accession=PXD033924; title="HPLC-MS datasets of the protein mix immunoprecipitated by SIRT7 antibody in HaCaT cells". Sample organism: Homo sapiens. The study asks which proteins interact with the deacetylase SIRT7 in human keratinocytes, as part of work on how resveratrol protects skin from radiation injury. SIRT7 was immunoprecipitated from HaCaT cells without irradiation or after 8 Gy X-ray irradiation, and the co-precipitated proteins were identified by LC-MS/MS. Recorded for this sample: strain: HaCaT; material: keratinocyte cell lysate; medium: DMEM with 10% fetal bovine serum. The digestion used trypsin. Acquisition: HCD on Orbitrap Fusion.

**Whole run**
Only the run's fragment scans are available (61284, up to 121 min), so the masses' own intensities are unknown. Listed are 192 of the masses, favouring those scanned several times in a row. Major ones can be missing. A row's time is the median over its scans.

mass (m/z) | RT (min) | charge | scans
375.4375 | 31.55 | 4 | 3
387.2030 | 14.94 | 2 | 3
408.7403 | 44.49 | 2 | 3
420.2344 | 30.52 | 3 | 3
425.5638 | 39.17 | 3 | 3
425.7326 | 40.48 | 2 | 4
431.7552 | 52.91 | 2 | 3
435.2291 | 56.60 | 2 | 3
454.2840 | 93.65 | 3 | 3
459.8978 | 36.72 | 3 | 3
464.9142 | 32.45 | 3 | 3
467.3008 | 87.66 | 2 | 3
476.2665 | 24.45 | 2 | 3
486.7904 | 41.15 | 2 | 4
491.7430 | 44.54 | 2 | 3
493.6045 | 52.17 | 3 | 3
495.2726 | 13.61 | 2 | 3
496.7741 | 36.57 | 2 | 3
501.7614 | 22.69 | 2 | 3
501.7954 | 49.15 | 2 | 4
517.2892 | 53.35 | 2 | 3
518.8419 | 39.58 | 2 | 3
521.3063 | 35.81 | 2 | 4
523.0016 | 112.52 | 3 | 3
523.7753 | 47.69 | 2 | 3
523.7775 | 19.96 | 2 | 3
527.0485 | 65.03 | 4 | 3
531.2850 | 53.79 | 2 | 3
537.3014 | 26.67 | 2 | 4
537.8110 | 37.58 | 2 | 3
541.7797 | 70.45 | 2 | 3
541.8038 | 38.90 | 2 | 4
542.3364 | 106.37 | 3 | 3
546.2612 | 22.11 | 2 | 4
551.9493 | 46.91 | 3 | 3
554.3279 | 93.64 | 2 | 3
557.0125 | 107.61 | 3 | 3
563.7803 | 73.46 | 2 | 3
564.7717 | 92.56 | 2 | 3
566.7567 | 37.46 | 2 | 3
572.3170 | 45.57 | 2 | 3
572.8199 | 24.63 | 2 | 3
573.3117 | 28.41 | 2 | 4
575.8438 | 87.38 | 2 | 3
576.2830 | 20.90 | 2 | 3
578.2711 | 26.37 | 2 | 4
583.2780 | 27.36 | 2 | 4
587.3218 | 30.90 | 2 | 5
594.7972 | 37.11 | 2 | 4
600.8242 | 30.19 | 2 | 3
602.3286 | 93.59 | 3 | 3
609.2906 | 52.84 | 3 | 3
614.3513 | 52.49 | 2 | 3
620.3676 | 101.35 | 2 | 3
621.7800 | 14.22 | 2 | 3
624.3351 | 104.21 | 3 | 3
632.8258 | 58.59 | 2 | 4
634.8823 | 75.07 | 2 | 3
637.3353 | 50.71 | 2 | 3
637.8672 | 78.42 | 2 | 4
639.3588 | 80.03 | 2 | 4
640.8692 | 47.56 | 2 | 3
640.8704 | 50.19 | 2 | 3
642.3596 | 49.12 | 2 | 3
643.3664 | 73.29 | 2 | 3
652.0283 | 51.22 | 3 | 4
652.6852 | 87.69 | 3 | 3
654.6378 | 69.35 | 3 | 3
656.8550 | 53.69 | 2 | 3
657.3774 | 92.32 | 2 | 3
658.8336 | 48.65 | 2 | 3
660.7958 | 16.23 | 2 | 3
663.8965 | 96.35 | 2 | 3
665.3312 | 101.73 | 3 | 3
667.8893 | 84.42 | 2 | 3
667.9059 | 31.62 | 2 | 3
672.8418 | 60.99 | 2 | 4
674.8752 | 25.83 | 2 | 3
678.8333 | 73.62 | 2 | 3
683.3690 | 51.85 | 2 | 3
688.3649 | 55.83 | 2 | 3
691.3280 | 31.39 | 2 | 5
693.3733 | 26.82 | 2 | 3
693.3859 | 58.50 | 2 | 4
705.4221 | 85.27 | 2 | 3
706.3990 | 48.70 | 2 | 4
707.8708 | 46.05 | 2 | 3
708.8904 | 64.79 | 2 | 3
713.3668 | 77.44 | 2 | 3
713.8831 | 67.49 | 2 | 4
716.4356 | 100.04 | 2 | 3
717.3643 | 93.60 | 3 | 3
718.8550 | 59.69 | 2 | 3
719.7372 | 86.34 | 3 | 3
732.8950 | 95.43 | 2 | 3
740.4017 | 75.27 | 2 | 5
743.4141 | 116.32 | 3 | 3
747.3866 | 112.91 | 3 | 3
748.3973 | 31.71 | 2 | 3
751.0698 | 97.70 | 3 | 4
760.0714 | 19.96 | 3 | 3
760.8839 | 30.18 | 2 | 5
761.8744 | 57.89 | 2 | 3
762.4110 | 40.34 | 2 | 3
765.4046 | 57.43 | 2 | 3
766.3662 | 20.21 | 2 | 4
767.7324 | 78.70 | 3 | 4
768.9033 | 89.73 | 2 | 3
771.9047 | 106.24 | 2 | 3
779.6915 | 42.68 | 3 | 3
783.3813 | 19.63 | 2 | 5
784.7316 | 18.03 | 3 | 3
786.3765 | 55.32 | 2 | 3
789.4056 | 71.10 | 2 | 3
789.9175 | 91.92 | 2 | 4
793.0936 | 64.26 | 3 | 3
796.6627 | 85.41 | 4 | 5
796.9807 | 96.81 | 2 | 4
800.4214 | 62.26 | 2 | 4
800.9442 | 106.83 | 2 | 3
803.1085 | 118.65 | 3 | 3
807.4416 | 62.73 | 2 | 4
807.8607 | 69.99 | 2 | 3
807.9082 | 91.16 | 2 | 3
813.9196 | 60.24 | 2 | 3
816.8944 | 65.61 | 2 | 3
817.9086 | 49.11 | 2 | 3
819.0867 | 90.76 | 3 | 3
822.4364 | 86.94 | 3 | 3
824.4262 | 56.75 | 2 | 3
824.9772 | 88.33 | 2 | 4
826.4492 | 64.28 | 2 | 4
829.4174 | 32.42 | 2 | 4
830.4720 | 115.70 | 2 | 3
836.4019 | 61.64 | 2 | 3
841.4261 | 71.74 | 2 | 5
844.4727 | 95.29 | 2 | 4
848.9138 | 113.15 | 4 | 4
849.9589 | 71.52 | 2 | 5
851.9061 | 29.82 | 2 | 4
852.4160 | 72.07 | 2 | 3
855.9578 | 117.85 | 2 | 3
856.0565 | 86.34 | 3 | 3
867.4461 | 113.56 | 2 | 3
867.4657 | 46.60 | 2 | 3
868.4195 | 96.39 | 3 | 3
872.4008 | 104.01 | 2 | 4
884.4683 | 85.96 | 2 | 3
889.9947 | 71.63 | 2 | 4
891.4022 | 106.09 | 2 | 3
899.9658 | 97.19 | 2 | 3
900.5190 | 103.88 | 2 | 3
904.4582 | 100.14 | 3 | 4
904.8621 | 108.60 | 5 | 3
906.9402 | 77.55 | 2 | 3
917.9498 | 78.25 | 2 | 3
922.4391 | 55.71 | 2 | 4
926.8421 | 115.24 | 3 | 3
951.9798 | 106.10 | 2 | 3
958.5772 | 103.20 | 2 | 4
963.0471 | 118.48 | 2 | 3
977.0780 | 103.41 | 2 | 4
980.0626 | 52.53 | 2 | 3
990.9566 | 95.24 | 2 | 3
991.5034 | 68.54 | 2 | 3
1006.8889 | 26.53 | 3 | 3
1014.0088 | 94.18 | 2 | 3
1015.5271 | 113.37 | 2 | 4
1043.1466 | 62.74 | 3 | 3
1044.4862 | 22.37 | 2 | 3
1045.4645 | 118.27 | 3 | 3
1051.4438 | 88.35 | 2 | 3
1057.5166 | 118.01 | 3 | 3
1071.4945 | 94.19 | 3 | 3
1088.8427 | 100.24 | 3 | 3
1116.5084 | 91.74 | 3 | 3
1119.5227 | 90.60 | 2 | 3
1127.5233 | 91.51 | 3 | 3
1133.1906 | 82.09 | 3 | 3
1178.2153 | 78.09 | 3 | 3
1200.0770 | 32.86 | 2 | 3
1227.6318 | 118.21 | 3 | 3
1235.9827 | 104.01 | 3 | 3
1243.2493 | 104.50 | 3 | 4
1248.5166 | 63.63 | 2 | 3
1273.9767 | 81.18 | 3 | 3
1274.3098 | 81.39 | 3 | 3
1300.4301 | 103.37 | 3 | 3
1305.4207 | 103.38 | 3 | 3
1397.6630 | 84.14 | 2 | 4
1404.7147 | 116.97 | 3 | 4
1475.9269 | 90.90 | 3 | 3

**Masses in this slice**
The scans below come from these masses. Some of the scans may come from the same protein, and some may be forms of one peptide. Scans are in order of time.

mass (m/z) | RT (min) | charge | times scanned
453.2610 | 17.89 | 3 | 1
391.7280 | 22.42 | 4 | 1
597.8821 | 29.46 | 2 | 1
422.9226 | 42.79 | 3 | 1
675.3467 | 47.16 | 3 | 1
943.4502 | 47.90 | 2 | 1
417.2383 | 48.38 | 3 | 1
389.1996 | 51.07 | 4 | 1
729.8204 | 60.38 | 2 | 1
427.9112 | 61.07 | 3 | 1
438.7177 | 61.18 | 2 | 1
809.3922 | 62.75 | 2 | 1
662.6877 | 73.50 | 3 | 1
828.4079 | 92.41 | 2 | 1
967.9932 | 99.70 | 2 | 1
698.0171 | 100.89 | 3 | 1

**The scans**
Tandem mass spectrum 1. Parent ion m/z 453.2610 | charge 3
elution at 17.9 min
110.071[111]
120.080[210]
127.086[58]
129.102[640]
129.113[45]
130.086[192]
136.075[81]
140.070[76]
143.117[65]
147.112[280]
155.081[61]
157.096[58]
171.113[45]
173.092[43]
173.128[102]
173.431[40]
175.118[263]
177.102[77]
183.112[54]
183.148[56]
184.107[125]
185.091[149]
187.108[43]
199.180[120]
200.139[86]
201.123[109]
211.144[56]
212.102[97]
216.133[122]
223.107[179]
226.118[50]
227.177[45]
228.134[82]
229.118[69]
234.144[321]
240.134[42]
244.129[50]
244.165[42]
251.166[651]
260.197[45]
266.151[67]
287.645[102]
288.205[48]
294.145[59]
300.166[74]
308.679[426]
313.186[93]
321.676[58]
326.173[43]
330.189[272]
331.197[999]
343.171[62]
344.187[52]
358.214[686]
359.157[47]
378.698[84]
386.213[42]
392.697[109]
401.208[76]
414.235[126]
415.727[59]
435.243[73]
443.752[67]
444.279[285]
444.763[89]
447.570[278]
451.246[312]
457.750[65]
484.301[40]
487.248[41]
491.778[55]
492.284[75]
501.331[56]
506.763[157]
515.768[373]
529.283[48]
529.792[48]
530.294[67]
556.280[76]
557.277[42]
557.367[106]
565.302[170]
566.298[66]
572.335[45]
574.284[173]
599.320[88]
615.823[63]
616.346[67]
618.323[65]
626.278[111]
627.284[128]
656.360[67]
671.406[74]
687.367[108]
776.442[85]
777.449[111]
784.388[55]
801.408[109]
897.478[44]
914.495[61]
Plausible peptides:
* SKKDDINLLPSK | confident
From: Targeting protein for Xklp2 (TPX2, Q9ULW0)
Labelled peaks: 147.112 (y1), 234.144 (y2), 331.197 (y3), 444.279 (y4), 557.367 (y5), 671.406 (y6), 216.133 (b2), 574.284 (b5), 287.645 (b5 2+), 687.367 (b6), 344.187 (b6 2+), 801.408 (b7), 401.208 (b7 2+), 914.495 (b8), 457.750 (b8 2+), 129.102 (y1-H2O), 130.086 (y1-NH3), 313.186 (y3-H2O), 157.096 (y3-H2O 2+), 784.388 (b7-NH3), 392.697 (b7-NH3 2+), 359.157 (internal KDD), 487.248 (internal KKDD)

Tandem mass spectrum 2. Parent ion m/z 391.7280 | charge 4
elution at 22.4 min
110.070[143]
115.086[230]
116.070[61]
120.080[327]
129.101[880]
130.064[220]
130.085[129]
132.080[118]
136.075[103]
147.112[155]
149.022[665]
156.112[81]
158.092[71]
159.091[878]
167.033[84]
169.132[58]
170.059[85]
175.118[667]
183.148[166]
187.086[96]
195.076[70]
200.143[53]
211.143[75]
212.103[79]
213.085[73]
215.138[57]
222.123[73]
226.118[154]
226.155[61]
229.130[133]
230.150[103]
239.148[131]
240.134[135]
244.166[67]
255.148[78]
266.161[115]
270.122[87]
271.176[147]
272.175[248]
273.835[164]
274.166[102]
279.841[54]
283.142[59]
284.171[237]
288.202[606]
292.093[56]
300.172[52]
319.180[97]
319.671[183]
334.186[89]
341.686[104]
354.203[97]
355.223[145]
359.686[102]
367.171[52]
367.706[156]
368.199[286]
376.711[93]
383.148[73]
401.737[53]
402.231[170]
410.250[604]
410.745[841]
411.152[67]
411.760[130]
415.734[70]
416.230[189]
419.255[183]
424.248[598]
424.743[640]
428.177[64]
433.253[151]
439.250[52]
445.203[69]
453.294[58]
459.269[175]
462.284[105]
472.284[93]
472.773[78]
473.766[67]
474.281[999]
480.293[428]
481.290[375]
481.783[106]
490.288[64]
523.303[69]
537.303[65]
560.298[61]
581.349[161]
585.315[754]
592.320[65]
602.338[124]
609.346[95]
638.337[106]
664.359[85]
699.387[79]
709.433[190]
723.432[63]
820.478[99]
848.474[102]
Plausible peptides:
* QKQNRPIPQWIR | confident
From: Putative ribosomal protein eL39-like 5 (RPL39P5, Q59GN2) (or a close relative)
Labelled peaks: 175.118 (y1), 288.202 (y2), 474.281 (y3), 602.338 (y4), 699.387 (y5), 376.711 (b6 2+), 433.253 (b7 2+), 481.783 (b8 2+), 158.092 (y1-NH3), 271.176 (y2-NH3), 229.130 (y3-NH3 2+), 585.315 (y4-NH3), 341.686 (y5-NH3 2+), 239.148 (b2-H2O), 240.134 (b2-NH3), 120.080 (b2-H2O 2+), 638.337 (b5-NH3), 319.180 (b5-H2O 2+), 319.671 (b5-NH3 2+), 367.706 (b6-H2O 2+), 848.474 (b7-NH3), 424.248 (b7-H2O 2+), 424.743 (b7-NH3 2+), 472.773 (b8-H2O 2+), 183.148 (internal PI-CO), 211.143 (internal PI), 226.118 (internal PQ), 272.175 (internal WI-CO), 300.172 (internal WI), 481.290 (internal NRPI), 159.091 (imm W)

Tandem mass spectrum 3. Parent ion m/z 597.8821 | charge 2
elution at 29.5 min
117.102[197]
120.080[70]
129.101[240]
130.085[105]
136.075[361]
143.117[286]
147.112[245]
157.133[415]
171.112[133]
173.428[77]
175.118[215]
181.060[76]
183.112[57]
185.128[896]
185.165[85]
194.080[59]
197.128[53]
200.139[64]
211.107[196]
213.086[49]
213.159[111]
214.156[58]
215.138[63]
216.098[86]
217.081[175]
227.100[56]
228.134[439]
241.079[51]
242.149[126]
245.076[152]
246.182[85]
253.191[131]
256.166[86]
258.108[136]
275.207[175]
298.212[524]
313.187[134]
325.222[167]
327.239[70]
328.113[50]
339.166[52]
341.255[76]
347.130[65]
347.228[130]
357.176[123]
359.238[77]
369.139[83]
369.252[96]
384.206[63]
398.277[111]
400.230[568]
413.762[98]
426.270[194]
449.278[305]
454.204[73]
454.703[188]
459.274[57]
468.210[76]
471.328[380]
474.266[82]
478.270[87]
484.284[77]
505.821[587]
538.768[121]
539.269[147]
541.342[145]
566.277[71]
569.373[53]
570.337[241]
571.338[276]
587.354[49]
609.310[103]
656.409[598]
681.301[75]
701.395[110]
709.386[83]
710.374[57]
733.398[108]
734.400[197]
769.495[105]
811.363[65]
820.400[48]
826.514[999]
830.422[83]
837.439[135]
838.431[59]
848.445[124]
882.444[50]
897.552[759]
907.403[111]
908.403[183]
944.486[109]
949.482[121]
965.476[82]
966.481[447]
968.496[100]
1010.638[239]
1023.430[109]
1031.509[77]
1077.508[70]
Plausible peptides:
* LALAGIGQPVKK | confident
From: Targeting protein for Xklp2 (TPX2, Q9ULW0)
Labelled peaks: 147.112 (y1), 275.207 (y2), 471.328 (y4), 656.409 (y6), 769.495 (y7), 826.514 (y8), 413.762 (y8 2+), 897.552 (y9), 449.278 (y9 2+), 1010.638 (y10), 505.821 (y10 2+), 541.342 (y11 2+), 185.128 (b2), 298.212 (b3), 369.252 (b4), 426.270 (b5), 129.101 (y1-H2O), 130.085 (y1-NH3), 157.133 (a2), 341.255 (a4), 398.277 (a5), 143.117 (internal GI-CO), 171.112 (internal GI), 197.128 (internal PV), 242.149 (internal LAG), 256.166 (internal ALA), 313.187 (internal ALAG), 325.222 (internal PVK)
Probable co-eluting peptide: VQEQVMMTVK (2+, m/z 596.81): 228.134 (b2), 246.182 (y2), 347.228 (y3), 357.176 (b3), 478.270 (y4), 609.310 (y5), 965.476 (y8)

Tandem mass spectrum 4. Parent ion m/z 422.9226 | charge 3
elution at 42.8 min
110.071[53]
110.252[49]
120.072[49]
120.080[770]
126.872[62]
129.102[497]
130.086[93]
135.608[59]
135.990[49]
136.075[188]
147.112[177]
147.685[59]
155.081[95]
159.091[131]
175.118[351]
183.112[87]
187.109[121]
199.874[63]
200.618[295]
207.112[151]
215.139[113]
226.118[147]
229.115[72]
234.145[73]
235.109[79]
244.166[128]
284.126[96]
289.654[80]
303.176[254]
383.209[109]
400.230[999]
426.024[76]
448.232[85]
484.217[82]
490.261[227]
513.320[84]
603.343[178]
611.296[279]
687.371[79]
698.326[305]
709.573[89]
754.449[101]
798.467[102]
Plausible peptides:
* LDKIGLNLPAGR | probable
From: Transcription factor AP-2-alpha (TFAP2A, P05549) (or a close relative)
Labelled peaks: 175.118 (y1), 303.176 (y3), 400.230 (y4), 200.618 (y4 2+), 513.320 (y5), 229.115 (b2), 754.449 (b7), 383.209 (y4-NH3), 226.118 (internal PAG)

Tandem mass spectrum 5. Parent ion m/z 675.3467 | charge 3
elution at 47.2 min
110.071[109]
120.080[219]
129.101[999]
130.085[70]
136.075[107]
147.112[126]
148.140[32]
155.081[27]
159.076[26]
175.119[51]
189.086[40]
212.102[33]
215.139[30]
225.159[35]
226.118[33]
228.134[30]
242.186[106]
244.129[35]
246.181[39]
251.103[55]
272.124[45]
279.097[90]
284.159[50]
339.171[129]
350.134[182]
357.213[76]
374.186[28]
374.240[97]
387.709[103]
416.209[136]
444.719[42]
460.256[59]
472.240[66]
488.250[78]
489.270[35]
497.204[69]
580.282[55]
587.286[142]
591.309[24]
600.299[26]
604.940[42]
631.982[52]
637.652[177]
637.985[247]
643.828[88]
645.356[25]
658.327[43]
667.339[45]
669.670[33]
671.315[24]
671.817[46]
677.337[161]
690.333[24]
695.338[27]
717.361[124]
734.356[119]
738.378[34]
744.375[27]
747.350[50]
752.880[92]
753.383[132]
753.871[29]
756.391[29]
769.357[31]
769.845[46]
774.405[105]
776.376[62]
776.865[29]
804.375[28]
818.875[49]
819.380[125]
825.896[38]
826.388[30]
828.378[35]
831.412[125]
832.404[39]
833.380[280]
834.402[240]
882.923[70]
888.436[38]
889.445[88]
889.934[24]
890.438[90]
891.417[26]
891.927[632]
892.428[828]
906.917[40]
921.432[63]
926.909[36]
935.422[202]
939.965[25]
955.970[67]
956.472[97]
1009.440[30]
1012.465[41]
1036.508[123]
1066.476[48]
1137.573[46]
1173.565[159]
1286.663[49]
Plausible peptides:
* LKDYAFIHFDERDGAVK | confident
From: Heterogeneous nuclear ribonucleoprotein Q (SYNCRIP, O60506)
Labelled peaks: 147.112 (y1), 246.181 (y2), 374.240 (y4), 489.270 (y5), 774.405 (y7), 387.709 (y7 2+), 889.445 (y8), 1036.508 (y9), 1173.565 (y10), 587.286 (y10 2+), 1286.663 (y11), 643.828 (y11 2+), 717.361 (y12 2+), 752.880 (y13 2+), 834.402 (y14 2+), 891.927 (y15 2+), 955.970 (y16 2+), 637.652 (y16 3+), 242.186 (b2), 357.213 (b3), 591.309 (b5), 738.378 (b6), 690.333 (b11 2+), 825.896 (b13 2+), 889.934 (b15 2+), 129.101 (y1-H2O), 130.085 (y1-NH3), 472.240 (y5-NH3), 756.391 (y7-H2O), 744.375 (y13-NH3 2+), 882.923 (y15-H2O 2+), 225.159 (b2-NH3), 669.670 (precursor-NH3 3+), 228.134 (internal GAV), 350.134 (internal DYA), 497.204 (internal DYAF), 110.071 (imm H), 120.080 (imm F), 136.075 (imm Y), 637.985 (y16 3+ 13C), 753.383 (y13 2+ 13C), 892.428 (y15 2+ 13C), 956.472 (y16 2+ 13C)

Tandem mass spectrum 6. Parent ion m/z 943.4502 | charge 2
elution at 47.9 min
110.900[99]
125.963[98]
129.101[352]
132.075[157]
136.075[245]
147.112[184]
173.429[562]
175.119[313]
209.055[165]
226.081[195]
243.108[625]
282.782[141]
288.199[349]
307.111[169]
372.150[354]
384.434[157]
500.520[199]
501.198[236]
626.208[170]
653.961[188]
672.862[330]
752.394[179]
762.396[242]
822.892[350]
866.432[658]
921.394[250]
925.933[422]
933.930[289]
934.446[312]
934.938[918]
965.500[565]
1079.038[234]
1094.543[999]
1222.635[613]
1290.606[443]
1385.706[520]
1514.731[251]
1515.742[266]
Plausible peptides:
* NQEEYKEVNFTSELR | confident
From: Targeting protein for Xklp2 (TPX2, Q9ULW0)
Labelled peaks: 175.119 (y1), 288.199 (y2), 752.394 (y6), 866.432 (y7), 965.500 (y8), 1094.543 (y9), 1222.635 (y10), 1385.706 (y11), 1514.731 (y12), 243.108 (b2), 372.150 (b3), 501.198 (b4), 921.394 (b7), 226.081 (b2-NH3), 934.446 (precursor-H2O 2+), 934.938 (precursor-NH3 2+), 136.075 (imm Y), 1515.742 (y12 13C)

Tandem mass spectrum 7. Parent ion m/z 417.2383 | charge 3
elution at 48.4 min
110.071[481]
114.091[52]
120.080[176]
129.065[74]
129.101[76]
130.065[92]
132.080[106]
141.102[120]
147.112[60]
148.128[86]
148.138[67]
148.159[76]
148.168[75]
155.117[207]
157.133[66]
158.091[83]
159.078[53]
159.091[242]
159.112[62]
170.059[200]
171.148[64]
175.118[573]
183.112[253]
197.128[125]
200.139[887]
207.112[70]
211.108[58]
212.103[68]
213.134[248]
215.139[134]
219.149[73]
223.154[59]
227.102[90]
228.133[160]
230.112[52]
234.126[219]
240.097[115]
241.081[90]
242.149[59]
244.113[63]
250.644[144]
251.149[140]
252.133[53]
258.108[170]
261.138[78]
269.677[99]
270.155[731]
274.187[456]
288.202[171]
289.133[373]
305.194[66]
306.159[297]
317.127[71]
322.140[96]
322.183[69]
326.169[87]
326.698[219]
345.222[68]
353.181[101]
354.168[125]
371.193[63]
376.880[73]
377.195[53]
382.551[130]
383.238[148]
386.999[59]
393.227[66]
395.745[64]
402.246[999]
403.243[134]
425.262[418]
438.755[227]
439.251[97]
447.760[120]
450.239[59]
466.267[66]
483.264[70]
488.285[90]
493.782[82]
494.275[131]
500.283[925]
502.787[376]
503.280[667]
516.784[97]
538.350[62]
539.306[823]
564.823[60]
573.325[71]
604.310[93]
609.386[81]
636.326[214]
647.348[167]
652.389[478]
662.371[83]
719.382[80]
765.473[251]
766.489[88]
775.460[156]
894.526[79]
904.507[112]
Plausible peptides:
* NLQEILHGAVR | confident
From: Epidermal growth factor receptor (EGFR, P00533)
Labelled peaks: 175.118 (y1), 274.187 (y2), 345.222 (y3), 402.246 (y4), 539.306 (y5), 270.155 (y5 2+), 652.389 (y6), 326.698 (y6 2+), 765.473 (y7), 383.238 (y7 2+), 894.526 (y8), 447.760 (y8 2+), 228.133 (b2), 158.091 (y1-NH3), 438.755 (y8-H2O 2+), 439.251 (y8-NH3 2+), 502.787 (y9-H2O 2+), 503.280 (y9-NH3 2+), 211.108 (b2-NH3), 200.139 (a2), 129.065 (internal GA), 223.154 (internal LH-CO), 230.112 (internal QE-CO), 240.097 (internal QE-H2O), 242.149 (internal LQ), 251.149 (internal LH), 258.108 (internal QE), 353.181 (internal LQE-H2O), 371.193 (internal LQE), 110.071 (imm H)

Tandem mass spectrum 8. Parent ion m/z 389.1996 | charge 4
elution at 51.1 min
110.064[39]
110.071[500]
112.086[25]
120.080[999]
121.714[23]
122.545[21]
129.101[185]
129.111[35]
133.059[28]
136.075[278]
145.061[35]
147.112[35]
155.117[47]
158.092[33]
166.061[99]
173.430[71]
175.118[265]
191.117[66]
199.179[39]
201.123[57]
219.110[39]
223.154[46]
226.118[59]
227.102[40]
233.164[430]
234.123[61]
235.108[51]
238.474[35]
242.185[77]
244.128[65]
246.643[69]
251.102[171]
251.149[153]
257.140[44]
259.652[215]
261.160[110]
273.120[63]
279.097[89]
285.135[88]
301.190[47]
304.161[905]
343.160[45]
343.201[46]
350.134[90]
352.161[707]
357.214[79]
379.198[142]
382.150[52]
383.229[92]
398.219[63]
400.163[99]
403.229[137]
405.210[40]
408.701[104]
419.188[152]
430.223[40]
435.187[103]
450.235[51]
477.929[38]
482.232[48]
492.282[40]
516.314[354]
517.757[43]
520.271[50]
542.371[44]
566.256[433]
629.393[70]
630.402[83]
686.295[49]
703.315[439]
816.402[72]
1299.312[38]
Relative to scan 5, this peptide measures about 470.25 Da lighter. Recurring here: scan 5's b2 and b3. Shifted by that mass, divided by the ion's charge: scan 5's y7 to 304.161 (y2 here), y8 to 419.188 (y3 here), y9 to 566.256 (y4 here), y10 to 703.315 (y5 here), y10 2+ to 352.161 (y5 2+ here).
Plausible peptides:
* LKDYAFIHFDER | confident
From: Heterogeneous nuclear ribonucleoprotein Q (SYNCRIP, O60506)
Labelled peaks: 175.118 (y1), 304.161 (y2), 419.188 (y3), 566.256 (y4), 703.315 (y5), 352.161 (y5 2+), 235.108 (y5 3+), 816.402 (y6), 408.701 (y6 2+), 482.232 (y7 2+), 517.757 (y8 2+), 242.185 (b2), 357.214 (b3), 520.271 (b4), 379.198 (b9 3+), 158.092 (y1-NH3), 686.295 (y5-NH3), 343.160 (y5-H2O 2+), 492.282 (a4), 191.117 (internal AF-CO), 219.110 (internal AF), 223.154 (internal IH-CO), 233.164 (internal FI-CO), 244.128 (internal KD), 251.102 (internal DY-CO), 251.149 (internal IH), 257.140 (internal HF-CO), 261.160 (internal FI), 279.097 (internal DY), 285.135 (internal HF), 350.134 (internal DYA), 398.219 (internal FIH), 400.163 (internal HFD), 110.071 (imm H), 112.086 (imm R-NH3), 120.080 (imm F), 136.075 (imm Y)

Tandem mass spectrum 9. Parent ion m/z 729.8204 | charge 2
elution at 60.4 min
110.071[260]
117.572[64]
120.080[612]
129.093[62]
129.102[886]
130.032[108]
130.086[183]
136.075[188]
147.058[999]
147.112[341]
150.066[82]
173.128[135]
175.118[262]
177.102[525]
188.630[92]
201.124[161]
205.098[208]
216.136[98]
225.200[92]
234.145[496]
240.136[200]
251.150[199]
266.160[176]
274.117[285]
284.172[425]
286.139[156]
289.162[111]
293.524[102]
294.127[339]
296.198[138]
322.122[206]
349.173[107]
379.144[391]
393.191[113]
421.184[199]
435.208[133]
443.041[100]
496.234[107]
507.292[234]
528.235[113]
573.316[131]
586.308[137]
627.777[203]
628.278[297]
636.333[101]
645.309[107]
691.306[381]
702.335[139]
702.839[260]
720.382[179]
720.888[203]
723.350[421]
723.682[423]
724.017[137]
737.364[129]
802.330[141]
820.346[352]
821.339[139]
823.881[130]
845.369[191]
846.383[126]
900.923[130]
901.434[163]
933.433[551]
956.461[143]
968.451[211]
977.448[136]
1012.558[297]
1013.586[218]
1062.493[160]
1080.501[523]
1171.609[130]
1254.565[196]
Plausible peptides:
* GFC[+71.0371]FLEYEDHK | probable
From: Heterogeneous nuclear ribonucleoprotein Q (SYNCRIP, O60506) (or a close relative)
Labelled peaks: 147.112 (y1), 284.172 (y2), 691.306 (y5), 820.346 (y6), 933.433 (y7), 1080.501 (y8), 627.777 (y9 2+), 205.098 (b2), 379.144 (b3), 129.102 (y1-H2O), 130.086 (y1-NH3), 266.160 (y2-H2O), 802.330 (y6-H2O), 1062.493 (y8-H2O), 177.102 (a2), 435.208 (internal C[+71.0371]FL), 110.071 (imm H), 120.080 (imm F), 136.075 (imm Y), 628.278 (y9 2+ 13C)

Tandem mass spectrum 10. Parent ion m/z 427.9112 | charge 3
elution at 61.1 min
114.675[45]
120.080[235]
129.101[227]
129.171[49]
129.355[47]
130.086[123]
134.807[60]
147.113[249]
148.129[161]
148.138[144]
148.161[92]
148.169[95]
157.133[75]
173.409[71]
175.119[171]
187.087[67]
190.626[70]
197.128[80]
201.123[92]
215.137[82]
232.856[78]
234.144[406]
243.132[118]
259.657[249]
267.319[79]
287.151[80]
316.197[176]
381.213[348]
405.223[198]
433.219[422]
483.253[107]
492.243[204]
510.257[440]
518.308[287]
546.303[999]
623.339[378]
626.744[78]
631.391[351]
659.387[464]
Plausible peptides:
* FRELIIEFSK | confident
From: Epidermal growth factor receptor (EGFR, P00533)
Labelled peaks: 147.113 (y1), 234.144 (y2), 381.213 (y3), 510.257 (y4), 623.339 (y5), 433.219 (b3), 546.303 (b4), 659.387 (b5), 129.101 (y1-H2O), 130.086 (y1-NH3), 492.243 (y4-H2O), 287.151 (b2-NH3), 405.223 (a3), 518.308 (a4), 631.391 (a5), 215.137 (internal EL-CO), 243.132 (internal EL), 120.080 (imm F)

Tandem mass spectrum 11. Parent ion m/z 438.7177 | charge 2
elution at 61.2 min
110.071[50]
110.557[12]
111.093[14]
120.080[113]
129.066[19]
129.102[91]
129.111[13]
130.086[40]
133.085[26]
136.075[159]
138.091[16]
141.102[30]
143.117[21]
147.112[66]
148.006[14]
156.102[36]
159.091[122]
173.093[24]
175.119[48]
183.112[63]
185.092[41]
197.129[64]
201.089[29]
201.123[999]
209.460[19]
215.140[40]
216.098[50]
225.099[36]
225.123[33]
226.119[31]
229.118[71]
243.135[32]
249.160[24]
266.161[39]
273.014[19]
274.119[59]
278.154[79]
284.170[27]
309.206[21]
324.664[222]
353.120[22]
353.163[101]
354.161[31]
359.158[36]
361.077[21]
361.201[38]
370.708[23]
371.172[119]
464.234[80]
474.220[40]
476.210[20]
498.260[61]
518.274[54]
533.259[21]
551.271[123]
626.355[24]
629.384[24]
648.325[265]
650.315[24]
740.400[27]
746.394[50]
Plausible peptides:
* DLPSWMK | confident
From: DNA-dependent protein kinase catalytic subunit (PRKDC, P78527)
Labelled peaks: 147.112 (y1), 278.154 (y2), 464.234 (y3), 551.271 (y4), 648.325 (y5), 324.664 (y5 2+), 229.118 (b2), 129.102 (y1-H2O), 130.086 (y1-NH3), 533.259 (y4-H2O), 201.123 (a2), 185.092 (internal PS), 274.119 (internal SW), 353.163 (internal PSW-H2O), 371.172 (internal PSW), 159.091 (imm W)

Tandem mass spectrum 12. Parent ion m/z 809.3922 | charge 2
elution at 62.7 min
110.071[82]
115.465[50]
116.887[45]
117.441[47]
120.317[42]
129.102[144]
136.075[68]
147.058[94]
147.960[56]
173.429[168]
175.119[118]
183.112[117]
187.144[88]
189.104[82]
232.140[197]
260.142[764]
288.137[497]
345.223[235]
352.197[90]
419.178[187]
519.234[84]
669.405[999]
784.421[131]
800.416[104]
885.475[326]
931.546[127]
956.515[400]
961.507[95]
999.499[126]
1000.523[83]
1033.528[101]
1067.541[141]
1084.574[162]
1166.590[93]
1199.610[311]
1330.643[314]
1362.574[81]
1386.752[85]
Plausible peptides:
* C[+71.0371]LMDQATDPNILGR | probable
From: DNA-dependent protein kinase catalytic subunit (PRKDC, P78527)
Labelled peaks: 175.119 (y1), 232.140 (y2), 345.223 (y3), 669.405 (y6), 784.421 (y7), 885.475 (y8), 956.515 (y9), 1084.574 (y10), 1199.610 (y11), 1330.643 (y12), 288.137 (b2), 419.178 (b3), 1067.541 (y10-NH3), 147.058 (a1), 260.142 (a2)

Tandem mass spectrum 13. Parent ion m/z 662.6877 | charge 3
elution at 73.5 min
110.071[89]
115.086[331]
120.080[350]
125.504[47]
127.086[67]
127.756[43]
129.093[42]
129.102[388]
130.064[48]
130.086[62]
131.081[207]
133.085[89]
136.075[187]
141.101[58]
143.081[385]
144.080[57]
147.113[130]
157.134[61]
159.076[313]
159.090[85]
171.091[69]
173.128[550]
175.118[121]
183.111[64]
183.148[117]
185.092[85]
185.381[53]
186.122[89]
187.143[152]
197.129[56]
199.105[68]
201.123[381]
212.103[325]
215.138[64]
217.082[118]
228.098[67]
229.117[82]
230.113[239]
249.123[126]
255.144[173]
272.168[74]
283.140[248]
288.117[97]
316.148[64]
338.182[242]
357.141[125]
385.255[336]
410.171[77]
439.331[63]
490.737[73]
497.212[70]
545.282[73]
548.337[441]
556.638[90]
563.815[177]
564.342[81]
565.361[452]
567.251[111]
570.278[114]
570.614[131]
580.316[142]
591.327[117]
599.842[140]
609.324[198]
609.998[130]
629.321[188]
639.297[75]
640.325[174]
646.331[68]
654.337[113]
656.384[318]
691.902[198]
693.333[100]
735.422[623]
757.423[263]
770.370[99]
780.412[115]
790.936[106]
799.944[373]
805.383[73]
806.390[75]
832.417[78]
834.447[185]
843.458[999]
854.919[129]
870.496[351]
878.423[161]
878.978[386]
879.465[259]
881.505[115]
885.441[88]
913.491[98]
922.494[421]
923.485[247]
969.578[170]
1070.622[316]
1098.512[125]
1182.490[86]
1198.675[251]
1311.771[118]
Plausible peptides:
* AASASESALQTVIKEDLPR | confident
From: Laminin subunit alpha-3 (LAMA3, Q16787)
Labelled peaks: 175.118 (y1), 272.168 (y2), 385.255 (y3), 629.321 (y5), 757.423 (y6), 870.496 (y7), 969.578 (y8), 1070.622 (y9), 1198.675 (y10), 599.842 (y10 2+), 1311.771 (y11), 656.384 (y11 2+), 691.902 (y12 2+), 735.422 (y13 2+), 799.944 (y14 2+), 843.458 (y15 2+), 878.978 (y16 2+), 922.494 (y17 2+), 143.081 (b2), 230.113 (b3), 255.144 (y2-NH3), 591.327 (y10-NH3 2+), 790.936 (y14-H2O 2+), 834.447 (y15-H2O 2+), 913.491 (y17-H2O 2+), 212.103 (b3-H2O), 283.140 (b4-H2O), 770.370 (b9-H2O), 115.086 (a2), 131.081 (internal AS-CO), 159.076 (internal AS), 173.128 (internal TV-CO), 183.111 (internal TV-H2O), 201.123 (internal TV), 217.082 (internal SE), 229.117 (internal DL), 288.117 (internal ASE)

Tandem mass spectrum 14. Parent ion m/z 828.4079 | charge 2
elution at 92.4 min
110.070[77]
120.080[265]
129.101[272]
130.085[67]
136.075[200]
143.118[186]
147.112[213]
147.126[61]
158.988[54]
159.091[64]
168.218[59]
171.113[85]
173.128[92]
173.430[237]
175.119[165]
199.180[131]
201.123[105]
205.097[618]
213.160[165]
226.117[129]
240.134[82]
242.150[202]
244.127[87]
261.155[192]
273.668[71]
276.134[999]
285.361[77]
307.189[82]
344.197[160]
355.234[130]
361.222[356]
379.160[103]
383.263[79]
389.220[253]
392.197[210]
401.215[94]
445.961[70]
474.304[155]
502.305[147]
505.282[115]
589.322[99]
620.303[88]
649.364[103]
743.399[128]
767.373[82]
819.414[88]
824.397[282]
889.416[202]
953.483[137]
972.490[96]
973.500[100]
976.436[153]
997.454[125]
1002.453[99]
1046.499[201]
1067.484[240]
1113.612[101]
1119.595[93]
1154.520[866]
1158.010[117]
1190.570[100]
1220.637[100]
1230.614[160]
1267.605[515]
Plausible peptides:
* FGALLSDQGFDLMNK | confident
From: Cyclin-dependent kinase 11A (CDK11A, Q9UQ88) (or a close relative)
Labelled peaks: 147.112 (y1), 261.155 (y2), 392.197 (y3), 505.282 (y4), 620.303 (y5), 767.373 (y6), 824.397 (y7), 1067.484 (y9), 1154.520 (y10), 1267.605 (y11), 205.097 (b2), 276.134 (b3), 389.220 (b4), 502.305 (b5), 129.101 (y1-H2O), 130.085 (y1-NH3), 244.127 (y2-NH3), 361.222 (a4), 474.304 (a5), 819.414 (precursor-H2O 2+), 173.128 (internal LS-CO), 201.123 (internal LS), 242.150 (internal GAL), 355.234 (internal GALL), 120.080 (imm F)

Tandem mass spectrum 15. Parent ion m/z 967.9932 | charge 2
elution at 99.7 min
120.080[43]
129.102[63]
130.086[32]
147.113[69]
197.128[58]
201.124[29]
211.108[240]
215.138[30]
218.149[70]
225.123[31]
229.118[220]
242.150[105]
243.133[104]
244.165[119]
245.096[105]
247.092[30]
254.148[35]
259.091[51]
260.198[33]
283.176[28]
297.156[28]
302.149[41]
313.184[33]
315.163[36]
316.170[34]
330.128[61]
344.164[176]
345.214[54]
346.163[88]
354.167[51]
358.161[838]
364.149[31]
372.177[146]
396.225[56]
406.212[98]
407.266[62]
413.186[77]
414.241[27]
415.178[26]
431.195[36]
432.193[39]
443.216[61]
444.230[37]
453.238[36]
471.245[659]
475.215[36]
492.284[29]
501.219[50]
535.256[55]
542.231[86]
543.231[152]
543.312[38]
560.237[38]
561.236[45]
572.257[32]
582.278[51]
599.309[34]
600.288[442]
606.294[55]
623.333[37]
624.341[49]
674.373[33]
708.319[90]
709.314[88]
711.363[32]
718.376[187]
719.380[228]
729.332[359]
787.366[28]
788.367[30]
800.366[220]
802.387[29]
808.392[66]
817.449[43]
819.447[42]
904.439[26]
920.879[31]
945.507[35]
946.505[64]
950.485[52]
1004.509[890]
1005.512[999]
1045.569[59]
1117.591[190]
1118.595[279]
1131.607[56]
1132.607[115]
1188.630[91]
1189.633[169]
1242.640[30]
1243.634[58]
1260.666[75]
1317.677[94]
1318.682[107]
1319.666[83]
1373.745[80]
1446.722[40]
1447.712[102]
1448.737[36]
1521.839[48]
Plausible peptides: no peptide assigned

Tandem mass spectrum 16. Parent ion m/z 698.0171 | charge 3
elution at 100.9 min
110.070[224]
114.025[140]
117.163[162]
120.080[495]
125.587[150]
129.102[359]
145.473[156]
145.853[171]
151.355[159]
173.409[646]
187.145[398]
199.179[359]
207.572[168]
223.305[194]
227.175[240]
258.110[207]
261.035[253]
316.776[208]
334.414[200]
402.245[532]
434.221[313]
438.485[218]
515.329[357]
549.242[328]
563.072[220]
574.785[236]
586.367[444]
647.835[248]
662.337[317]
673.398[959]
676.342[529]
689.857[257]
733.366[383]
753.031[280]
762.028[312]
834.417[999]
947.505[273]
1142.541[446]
Plausible peptides:
* QKMQQLEQMLTALDQMR | probable
From: Signal transducer and activator of transcription 3 (STAT3, P40763)
Labelled peaks: 434.221 (y3), 549.242 (y4), 662.337 (y5), 733.366 (y6), 834.417 (y7), 947.505 (y8), 120.080 (b2-H2O 2+)

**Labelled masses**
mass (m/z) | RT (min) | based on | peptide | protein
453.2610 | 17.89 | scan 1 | SKKDDINLLPSK | TPX2
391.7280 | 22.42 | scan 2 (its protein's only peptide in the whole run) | QKQNRPIPQWIR | RPL39P5 (or a close relative) (rests on one peptide)
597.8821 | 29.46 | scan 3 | LALAGIGQPVKK | TPX2
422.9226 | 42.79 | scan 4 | LDKIGLNLPAGR | TFAP2A (or a close relative)
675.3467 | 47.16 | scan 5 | LKDYAFIHFDERDGAVK | SYNCRIP
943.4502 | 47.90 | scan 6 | NQEEYKEVNFTSELR | TPX2
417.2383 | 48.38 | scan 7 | NLQEILHGAVR | EGFR
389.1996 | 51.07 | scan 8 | LKDYAFIHFDER | SYNCRIP
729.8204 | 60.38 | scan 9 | GFC[+71.0371]FLEYEDHK | SYNCRIP (or a close relative)
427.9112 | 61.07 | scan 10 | FRELIIEFSK | EGFR
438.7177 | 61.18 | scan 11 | DLPSWMK | PRKDC
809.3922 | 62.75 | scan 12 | C[+71.0371]LMDQATDPNILGR | PRKDC
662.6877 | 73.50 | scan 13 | AASASESALQTVIKEDLPR | LAMA3
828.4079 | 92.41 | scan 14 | FGALLSDQGFDLMNK | CDK11A (or a close relative)
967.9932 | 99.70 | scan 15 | not assigned | -
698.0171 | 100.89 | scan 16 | QKMQQLEQMLTALDQMR | STAT3

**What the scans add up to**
- Scans 1, 3 and 6: 3 peptides of Targeting protein for Xklp2 (TPX2, Q9ULW0). These scans cover residues 238-249, 274-288 and 346-357 of its 747 residues.
- Scans 5, 8 and 9: 3 peptides of Heterogeneous nuclear ribonucleoprotein Q (SYNCRIP, O60506). These scans cover residues 287-297 and 370-386 of its 623 residues. 1 of the peptides could also come from a close relative.
- Scans 7 and 10: 2 peptides of Epidermal growth factor receptor (EGFR, P00533). These scans cover residues 139-149 and 961-970 of its 1210 residues.
- Scans 11 and 12: 2 peptides of DNA-dependent protein kinase catalytic subunit (PRKDC, P78527). These scans cover residues 2121-2127 and 4106-4119 of its 4128 residues.